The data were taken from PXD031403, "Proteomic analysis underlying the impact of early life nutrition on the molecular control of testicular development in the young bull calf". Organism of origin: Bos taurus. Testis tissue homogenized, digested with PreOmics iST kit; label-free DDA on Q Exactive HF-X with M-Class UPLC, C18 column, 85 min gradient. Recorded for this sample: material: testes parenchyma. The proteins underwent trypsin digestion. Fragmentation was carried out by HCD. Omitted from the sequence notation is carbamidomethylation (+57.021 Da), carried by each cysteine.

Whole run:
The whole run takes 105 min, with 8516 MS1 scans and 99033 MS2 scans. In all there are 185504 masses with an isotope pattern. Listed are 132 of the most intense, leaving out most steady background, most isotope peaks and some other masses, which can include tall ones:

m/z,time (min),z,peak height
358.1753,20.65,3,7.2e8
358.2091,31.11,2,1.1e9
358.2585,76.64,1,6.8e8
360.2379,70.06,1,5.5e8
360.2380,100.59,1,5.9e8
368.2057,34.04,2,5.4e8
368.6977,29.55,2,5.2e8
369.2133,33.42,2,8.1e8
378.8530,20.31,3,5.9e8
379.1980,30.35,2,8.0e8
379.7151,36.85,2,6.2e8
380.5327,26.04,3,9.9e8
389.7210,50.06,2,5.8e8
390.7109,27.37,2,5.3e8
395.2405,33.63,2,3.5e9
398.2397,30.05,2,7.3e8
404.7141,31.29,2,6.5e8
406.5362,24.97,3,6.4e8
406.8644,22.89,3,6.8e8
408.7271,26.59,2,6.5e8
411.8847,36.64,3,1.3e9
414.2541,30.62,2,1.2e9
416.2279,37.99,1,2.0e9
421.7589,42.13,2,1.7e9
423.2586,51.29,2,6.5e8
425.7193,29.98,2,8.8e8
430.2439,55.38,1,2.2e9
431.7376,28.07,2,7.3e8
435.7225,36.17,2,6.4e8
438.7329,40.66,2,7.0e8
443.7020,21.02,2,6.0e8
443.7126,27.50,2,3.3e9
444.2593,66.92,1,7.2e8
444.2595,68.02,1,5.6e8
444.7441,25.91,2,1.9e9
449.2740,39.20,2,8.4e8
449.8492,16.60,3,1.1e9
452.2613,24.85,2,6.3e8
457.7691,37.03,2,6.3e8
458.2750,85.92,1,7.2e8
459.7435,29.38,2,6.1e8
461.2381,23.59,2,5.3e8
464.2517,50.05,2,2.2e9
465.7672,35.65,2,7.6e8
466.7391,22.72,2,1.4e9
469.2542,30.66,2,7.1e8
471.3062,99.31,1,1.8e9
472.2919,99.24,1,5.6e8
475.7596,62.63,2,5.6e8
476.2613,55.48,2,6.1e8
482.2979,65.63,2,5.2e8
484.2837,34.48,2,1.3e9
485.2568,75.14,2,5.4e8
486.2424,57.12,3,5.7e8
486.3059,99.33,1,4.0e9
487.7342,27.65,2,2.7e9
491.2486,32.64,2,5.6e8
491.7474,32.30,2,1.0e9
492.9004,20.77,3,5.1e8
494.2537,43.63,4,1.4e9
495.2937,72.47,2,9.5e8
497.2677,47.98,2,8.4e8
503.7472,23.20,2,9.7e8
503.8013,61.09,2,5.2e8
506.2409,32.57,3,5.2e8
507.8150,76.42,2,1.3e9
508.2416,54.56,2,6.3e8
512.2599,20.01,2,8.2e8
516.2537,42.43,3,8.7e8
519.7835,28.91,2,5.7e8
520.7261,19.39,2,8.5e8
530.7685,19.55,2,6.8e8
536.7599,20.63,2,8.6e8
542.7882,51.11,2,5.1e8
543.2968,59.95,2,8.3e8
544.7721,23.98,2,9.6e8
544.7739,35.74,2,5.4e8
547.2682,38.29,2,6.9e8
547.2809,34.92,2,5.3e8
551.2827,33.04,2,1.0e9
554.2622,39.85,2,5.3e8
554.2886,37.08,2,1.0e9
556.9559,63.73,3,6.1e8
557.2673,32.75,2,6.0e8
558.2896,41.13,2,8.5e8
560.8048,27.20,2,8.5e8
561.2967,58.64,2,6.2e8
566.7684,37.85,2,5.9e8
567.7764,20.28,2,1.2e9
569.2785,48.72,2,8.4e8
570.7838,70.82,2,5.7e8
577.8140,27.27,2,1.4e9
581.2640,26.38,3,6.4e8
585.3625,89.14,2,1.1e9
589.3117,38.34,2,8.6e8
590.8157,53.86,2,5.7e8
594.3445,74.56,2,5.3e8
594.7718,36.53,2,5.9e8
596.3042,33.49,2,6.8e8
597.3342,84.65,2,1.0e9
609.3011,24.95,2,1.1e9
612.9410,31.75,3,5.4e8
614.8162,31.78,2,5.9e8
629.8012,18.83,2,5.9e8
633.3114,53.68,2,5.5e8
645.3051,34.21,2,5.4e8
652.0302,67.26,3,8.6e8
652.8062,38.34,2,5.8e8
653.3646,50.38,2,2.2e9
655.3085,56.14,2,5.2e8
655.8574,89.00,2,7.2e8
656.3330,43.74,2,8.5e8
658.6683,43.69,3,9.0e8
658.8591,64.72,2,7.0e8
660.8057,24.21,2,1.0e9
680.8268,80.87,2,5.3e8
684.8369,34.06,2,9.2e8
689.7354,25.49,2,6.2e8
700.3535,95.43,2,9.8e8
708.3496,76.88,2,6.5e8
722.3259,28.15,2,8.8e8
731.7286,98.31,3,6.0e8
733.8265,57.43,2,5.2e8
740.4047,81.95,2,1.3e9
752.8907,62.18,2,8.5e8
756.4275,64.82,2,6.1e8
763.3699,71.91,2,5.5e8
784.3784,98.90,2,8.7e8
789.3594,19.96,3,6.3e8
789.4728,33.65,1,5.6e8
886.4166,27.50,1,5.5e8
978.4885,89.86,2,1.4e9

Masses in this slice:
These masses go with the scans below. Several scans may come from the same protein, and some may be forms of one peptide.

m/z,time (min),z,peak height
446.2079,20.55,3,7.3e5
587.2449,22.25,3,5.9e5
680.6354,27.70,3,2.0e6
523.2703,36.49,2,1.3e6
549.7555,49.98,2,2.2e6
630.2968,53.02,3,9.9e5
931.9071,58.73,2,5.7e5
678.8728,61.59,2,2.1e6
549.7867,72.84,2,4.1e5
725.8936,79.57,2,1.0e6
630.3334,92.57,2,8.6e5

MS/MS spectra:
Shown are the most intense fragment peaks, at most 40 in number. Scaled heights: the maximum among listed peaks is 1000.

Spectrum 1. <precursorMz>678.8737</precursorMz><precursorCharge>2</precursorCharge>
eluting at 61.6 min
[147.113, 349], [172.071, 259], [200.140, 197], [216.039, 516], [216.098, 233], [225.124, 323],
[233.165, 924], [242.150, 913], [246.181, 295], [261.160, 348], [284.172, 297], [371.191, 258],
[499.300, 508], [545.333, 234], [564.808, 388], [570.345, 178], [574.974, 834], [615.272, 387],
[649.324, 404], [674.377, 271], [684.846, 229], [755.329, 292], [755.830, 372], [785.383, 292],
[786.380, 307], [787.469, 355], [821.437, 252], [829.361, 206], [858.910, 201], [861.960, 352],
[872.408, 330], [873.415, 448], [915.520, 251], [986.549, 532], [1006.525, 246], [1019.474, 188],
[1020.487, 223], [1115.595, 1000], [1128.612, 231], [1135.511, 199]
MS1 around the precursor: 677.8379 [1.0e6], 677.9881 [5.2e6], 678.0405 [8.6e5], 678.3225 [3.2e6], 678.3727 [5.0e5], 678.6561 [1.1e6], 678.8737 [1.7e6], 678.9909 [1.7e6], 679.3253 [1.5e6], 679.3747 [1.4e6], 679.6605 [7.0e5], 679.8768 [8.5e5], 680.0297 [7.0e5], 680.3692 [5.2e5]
Best match: LQEAQLELADVK
Confidence: high
Competing matches: nothing close
Source protein: Protein phosphatase 1 regulatory subunit (PPP1R12B, A0AAA9S2V4)
Explained peaks: y_1 (147.113), y_2 (246.181), y_5 (545.333), y_6 (674.377), y_7 (787.469), y_8 (915.520), y_9 (986.549), y_10 (1115.595), b_2 (242.150), b_3 (371.191), b_2-NH3 (225.124)

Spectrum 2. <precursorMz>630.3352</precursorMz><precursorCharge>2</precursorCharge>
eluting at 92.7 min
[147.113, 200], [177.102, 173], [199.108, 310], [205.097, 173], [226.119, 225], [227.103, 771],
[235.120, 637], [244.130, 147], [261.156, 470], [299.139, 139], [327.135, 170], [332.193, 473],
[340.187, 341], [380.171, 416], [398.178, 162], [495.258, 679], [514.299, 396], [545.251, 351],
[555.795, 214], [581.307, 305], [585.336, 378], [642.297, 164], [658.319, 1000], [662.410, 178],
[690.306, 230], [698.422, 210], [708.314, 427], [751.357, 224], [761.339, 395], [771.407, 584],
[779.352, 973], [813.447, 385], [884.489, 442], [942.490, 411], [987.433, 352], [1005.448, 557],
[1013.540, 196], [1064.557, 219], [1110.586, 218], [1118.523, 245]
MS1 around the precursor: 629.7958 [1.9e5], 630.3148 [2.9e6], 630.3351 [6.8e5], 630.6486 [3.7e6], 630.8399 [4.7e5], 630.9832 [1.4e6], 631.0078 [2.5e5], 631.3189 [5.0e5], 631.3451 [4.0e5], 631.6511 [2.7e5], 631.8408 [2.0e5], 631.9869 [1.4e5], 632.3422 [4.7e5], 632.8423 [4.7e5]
Best match: GFLEDLAPLER
Confidence: fairly high
Competing matches: nothing close
Source protein: Nuclear pore complex protein Nup98-Nup96 (NUP98, E1BCV4)
Explained peaks: y_4 (514.299), y_5 (585.336), y_6 (698.422), y_7 (813.447), y_8 (942.490), b_2 (205.097), a_2 (177.102)
Likely interfering peptide: HPYFYAPELLYYANK (3+, m/z 630.31): y_1 (147.113), b_2 (235.120), y_2 (261.156), y_3 (332.193), y_4 (495.258), b_4 (545.251), y_5 (658.319), b_5 (708.314), y_6 (771.407), b_6 (779.352), y_7 (884.489), b_8 (1005.448), y_9 (1110.586)

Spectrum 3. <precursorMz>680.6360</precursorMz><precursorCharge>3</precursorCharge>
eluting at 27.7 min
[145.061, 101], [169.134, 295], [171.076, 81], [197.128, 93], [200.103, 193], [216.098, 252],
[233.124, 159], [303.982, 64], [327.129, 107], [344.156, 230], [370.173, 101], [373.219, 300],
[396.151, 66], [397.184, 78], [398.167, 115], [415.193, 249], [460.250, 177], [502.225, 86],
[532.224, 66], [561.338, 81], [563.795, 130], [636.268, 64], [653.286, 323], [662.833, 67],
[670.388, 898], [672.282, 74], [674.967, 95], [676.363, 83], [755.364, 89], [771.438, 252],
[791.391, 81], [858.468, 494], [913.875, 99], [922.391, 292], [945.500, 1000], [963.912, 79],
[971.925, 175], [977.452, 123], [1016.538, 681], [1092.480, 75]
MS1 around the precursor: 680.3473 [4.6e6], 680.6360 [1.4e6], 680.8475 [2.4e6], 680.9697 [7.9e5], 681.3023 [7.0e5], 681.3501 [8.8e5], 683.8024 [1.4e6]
Best match: PVDENHQQDGEDDSLVSR
Confidence: fairly high
Competing matches: nothing close
Source protein: Nuclear pore complex protein Nup98-Nup96 (NUP98, E1BCV4)
Explained peaks: y_5 (561.338), y_6 (676.363), y_7 (791.391), y_9 (977.452), y_10 (1092.480), y_16²⁺ (922.391), y_17²⁺ (971.925), b_2 (197.128), b_9²⁺ (532.224), y_16-NH3²⁺ (913.875), a_2 (169.134), p-NH3³⁺ (674.967)

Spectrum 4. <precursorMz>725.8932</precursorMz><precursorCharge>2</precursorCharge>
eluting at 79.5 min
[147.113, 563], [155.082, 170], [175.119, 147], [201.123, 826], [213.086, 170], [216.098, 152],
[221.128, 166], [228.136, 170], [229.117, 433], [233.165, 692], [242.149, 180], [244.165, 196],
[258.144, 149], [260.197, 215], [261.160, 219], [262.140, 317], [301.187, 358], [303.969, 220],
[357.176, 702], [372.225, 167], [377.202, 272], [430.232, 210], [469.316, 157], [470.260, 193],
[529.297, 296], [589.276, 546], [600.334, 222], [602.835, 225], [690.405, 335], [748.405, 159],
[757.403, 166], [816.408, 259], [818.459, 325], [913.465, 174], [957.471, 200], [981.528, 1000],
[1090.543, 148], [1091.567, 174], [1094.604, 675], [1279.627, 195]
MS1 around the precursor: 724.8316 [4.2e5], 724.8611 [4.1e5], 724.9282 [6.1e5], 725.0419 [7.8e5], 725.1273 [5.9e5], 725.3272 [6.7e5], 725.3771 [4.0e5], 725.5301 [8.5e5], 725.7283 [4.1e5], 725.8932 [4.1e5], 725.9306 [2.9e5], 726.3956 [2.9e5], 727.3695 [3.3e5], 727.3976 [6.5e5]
Best match: DLQLYQTSLELK
Confidence: high
Competing matches: nothing close
Source protein: Nuclear pore complex protein Nup98-Nup96 (NUP98, E1BCV4)
Explained peaks: y_1 (147.113), y_2 (260.197), y_6 (690.405), y_7 (818.459), y_8 (981.528), y_9 (1094.604), b_2 (229.117), b_3 (357.176), b_4 (470.260), y_10-H2O²⁺ (602.835), a_2 (201.123), LQ internal (242.149), QTSL internal (430.232)

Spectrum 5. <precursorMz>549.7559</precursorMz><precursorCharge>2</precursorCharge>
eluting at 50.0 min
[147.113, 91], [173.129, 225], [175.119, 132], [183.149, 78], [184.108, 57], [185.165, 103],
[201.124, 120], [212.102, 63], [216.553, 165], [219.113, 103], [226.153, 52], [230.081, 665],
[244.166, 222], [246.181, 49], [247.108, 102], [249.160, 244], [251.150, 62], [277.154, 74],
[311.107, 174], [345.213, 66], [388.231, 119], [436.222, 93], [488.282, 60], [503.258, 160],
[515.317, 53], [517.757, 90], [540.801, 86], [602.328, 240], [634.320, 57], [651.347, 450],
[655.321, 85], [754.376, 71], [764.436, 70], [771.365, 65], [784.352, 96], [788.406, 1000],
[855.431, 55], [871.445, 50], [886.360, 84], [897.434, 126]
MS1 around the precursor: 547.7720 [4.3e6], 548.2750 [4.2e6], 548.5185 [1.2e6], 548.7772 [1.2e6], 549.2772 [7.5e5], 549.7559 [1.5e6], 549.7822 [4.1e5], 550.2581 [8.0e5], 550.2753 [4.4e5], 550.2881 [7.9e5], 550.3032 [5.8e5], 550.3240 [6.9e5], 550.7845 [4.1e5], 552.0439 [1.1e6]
Best match: YM[Oxidation]WVDNVR
Confidence: high
Competing matches: nothing close
Source protein: Scavenger receptor cysteine-rich type 1 protein M130 (CD163, A0AAF6Z6S5)
Explained peaks: y_1 (175.119), y_3 (388.231), y_4 (503.258), y_5 (602.328), y_6 (788.406), b_2 (311.107), y_7-CH4SO (871.445), b_2-CH4SO (247.108), p-CH4SO²⁺ (517.757)

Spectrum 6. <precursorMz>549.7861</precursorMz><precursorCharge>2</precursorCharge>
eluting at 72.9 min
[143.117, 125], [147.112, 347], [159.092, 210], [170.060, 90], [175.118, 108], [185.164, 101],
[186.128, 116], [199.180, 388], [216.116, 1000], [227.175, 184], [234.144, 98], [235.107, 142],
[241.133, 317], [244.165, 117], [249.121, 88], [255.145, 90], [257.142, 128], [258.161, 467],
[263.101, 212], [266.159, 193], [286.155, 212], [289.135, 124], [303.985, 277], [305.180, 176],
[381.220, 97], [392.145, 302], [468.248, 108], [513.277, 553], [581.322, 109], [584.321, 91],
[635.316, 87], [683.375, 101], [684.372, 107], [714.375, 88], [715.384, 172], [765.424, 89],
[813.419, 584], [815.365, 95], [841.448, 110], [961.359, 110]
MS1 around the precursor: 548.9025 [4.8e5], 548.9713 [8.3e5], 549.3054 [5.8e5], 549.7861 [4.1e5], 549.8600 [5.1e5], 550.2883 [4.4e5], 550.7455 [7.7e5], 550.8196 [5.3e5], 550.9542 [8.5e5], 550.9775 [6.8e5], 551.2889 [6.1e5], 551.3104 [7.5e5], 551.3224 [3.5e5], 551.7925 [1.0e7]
Best match: WVMTLYASK
Confidence: high
Competing matches: nothing close
Source protein: Dehydrogenase/reductase (SDR family) member 1 (DHRS1, Q2KIS4)
Explained peaks: y_1 (147.112), y_2 (234.144), y_3 (305.180), y_4 (468.248), y_5 (581.322), y_7 (813.419), b_2 (286.155), a_2 (258.161), W immonium (159.092)

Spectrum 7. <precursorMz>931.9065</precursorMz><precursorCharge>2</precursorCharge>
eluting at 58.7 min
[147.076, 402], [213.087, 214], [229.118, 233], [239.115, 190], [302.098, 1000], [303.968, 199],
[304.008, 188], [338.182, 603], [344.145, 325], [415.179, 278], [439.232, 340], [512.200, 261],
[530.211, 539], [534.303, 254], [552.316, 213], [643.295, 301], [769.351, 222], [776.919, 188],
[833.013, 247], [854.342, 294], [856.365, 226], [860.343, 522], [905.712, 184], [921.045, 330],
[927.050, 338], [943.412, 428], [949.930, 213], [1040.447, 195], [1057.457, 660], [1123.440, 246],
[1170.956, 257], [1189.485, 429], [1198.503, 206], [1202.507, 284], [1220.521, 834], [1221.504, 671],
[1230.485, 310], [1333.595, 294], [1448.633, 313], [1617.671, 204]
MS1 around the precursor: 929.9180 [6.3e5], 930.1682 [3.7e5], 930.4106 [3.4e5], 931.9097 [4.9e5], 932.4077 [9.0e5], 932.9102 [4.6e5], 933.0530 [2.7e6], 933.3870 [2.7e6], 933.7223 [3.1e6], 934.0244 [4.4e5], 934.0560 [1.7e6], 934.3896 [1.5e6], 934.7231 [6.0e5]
Best match: ADDLDLYNSSGDHVDVQ
Confidence: high
Competing matches: nothing close
Source protein: Scavenger receptor cysteine-rich type 1 protein M130 (CD163, A0AAF6Z6S5)
Explained peaks: y_1 (147.076), y_7 (769.351), y_9 (943.412), y_10 (1057.457), y_11 (1220.521), y_12 (1333.595), y_13 (1448.633), b_3 (302.098), b_4 (415.179), b_5 (530.211), b_6 (643.295), b_15 (1617.671), y_2-NH3 (229.118), y_3-NH3 (344.145), y_11-H2O (1202.507), b_5-H2O (512.200)

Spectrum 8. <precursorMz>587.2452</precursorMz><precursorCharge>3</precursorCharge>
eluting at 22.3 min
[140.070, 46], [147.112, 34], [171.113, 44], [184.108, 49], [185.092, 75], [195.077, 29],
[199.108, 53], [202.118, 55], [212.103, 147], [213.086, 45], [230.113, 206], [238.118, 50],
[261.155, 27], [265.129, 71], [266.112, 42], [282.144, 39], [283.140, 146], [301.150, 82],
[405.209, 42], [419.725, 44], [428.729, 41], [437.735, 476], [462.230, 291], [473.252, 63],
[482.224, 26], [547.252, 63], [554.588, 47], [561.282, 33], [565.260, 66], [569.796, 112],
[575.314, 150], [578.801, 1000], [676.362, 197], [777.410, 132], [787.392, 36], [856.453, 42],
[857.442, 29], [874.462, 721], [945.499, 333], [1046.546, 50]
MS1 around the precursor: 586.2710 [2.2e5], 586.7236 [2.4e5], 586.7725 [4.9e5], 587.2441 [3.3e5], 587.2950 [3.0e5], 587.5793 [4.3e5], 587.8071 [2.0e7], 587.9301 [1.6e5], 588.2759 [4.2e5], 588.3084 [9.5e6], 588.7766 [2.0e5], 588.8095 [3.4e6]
Best match: no reliable match
Some peaks fit a peptide that may have been co-isolated: QTAPTTLGGSNK (2+, m/z 587.81): y_1 (147.112), b_2 (230.113), y_2 (261.155), b_3 (301.150), y_4 (405.209), y_5 (462.230), y_6 (575.314), y_7 (676.362), y_8 (777.410), y_9 (874.462), y_10 (945.499), y_11 (1046.546)

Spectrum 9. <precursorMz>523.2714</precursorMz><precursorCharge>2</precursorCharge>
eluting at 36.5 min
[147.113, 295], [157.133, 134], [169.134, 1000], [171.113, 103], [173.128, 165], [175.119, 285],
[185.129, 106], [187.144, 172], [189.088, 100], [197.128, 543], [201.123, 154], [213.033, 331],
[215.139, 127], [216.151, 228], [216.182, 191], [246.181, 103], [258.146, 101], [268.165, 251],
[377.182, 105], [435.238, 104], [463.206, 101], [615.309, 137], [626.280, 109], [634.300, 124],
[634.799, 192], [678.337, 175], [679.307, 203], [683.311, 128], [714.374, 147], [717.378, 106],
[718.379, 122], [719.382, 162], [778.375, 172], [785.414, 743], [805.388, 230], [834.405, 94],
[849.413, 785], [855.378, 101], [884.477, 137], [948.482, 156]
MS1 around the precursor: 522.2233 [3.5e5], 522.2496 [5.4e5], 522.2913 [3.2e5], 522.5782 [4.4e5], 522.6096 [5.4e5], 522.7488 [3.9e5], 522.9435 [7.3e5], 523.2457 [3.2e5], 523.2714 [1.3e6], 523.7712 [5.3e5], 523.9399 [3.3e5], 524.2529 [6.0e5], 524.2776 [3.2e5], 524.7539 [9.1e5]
Best match: PVAVEDIM[Oxidation]R
Confidence: high
Competing matches: nothing close
Source protein: Protein C19orf12 homolog (Q08DM5)
Explained peaks: y_1 (175.119), y_3 (435.238), y_5 (679.307), y_6 (778.375), y_7 (849.413), y_8 (948.482), b_2 (197.128), b_3 (268.165), y_5-CH4SO (615.309), y_6-CH4SO (714.374), y_7-CH4SO (785.414), y_8-CH4SO (884.477), a_2 (169.134), VA internal (171.113)

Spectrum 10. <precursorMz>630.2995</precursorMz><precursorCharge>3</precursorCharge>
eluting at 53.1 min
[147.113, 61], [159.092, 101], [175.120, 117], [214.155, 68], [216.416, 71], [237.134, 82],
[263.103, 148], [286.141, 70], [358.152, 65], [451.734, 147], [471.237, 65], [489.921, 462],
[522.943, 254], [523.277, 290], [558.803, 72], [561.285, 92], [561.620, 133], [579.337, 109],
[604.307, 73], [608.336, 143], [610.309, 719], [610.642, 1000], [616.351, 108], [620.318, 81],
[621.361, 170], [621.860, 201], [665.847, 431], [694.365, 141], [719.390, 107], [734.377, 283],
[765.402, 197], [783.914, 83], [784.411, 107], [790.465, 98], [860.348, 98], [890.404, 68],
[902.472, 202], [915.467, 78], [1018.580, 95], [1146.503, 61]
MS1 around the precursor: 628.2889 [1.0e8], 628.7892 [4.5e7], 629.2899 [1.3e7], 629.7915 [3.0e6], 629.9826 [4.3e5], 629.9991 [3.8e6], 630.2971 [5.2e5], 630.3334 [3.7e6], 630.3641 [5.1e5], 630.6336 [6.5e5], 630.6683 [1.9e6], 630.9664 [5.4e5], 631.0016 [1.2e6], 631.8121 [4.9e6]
Best match: HNSSNSVDDTIVALNM[Oxidation]R
Confidence: low
Competing matches: nothing close
Source protein: Nuclear pore complex protein Nup98-Nup96 (NUP98, E1BCV4), if the peptide is right
Explained peaks: y_1 (175.120), y_5 (620.318), y_6 (719.390)

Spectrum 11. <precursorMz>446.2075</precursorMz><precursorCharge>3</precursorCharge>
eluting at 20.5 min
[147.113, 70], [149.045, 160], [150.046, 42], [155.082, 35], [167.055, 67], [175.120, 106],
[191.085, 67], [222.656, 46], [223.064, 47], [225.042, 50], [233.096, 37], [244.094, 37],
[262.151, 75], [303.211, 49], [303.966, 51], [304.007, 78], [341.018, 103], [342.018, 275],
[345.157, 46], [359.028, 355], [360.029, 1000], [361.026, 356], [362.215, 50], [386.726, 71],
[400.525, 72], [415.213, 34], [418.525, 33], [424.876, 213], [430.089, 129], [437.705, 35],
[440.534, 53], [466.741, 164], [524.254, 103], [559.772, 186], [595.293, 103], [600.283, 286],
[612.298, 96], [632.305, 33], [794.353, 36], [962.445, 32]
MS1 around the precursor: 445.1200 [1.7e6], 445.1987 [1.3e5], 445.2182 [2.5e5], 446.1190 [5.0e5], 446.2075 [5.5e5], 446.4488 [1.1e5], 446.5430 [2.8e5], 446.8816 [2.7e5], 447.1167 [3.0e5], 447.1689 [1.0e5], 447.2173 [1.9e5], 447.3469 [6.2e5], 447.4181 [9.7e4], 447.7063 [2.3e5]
Best match: M[Oxidation]AADCAQELRR
Confidence: high
Competing matches: nothing close
Source protein: Dehydrogenase/reductase (SDR family) member 1 (DHRS1, Q2KIS4)
Explained peaks: y_1 (175.120), y_3²⁺ (222.656), y_6²⁺ (386.726), y_7²⁺ (466.741), y_8²⁺ (524.254), y_9²⁺ (559.772), y_10²⁺ (595.293), b_2-CH4SO (155.082), a_2 (191.085), p-CH4SO³⁺ (424.876), p-NH3³⁺ (440.534)

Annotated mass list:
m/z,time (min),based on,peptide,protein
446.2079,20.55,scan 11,M[Oxidation]AADCAQELRR,DHRS1
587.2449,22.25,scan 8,no label,-
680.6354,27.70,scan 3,PVDENHQQDGEDDSLVSR,NUP98
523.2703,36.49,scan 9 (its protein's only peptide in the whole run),PVAVEDIM[Oxidation]R,Protein C19orf12 homolog (Q08DM5) (rests on one peptide)
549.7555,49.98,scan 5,YM[Oxidation]WVDNVR,CD163
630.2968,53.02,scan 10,HNSSNSVDDTIVALNM[Oxidation]R (uncertain),"NUP98, if the peptide is right"
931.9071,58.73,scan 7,ADDLDLYNSSGDHVDVQ,CD163
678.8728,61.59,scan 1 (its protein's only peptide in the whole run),LQEAQLELADVK,PPP1R12B (rests on one peptide)
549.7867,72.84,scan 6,WVMTLYASK,DHRS1
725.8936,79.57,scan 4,DLQLYQTSLELK,NUP98
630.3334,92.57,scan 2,GFLEDLAPLER,NUP98

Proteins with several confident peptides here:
- Scans 2, 3 and 4: 3 peptides of Nuclear pore complex protein Nup98-Nup96 (NUP98, E1BCV4). These scans cover residues 622-639, 1193-1204 and 1651-1661 of its 1799 residues. Scan 10 may belong here too.
- Scans 5 and 7: 2 peptides of Scavenger receptor cysteine-rich type 1 protein M130 (CD163, A0AAF6Z6S5). These scans cover residues 881-888 and 1046-1062 of its 1062 residues.
- Scans 6 and 11: 2 peptides of Dehydrogenase/reductase (SDR family) member 1 (DHRS1, Q2KIS4). These scans cover residues 173-183 and 303-311 of its 312 residues.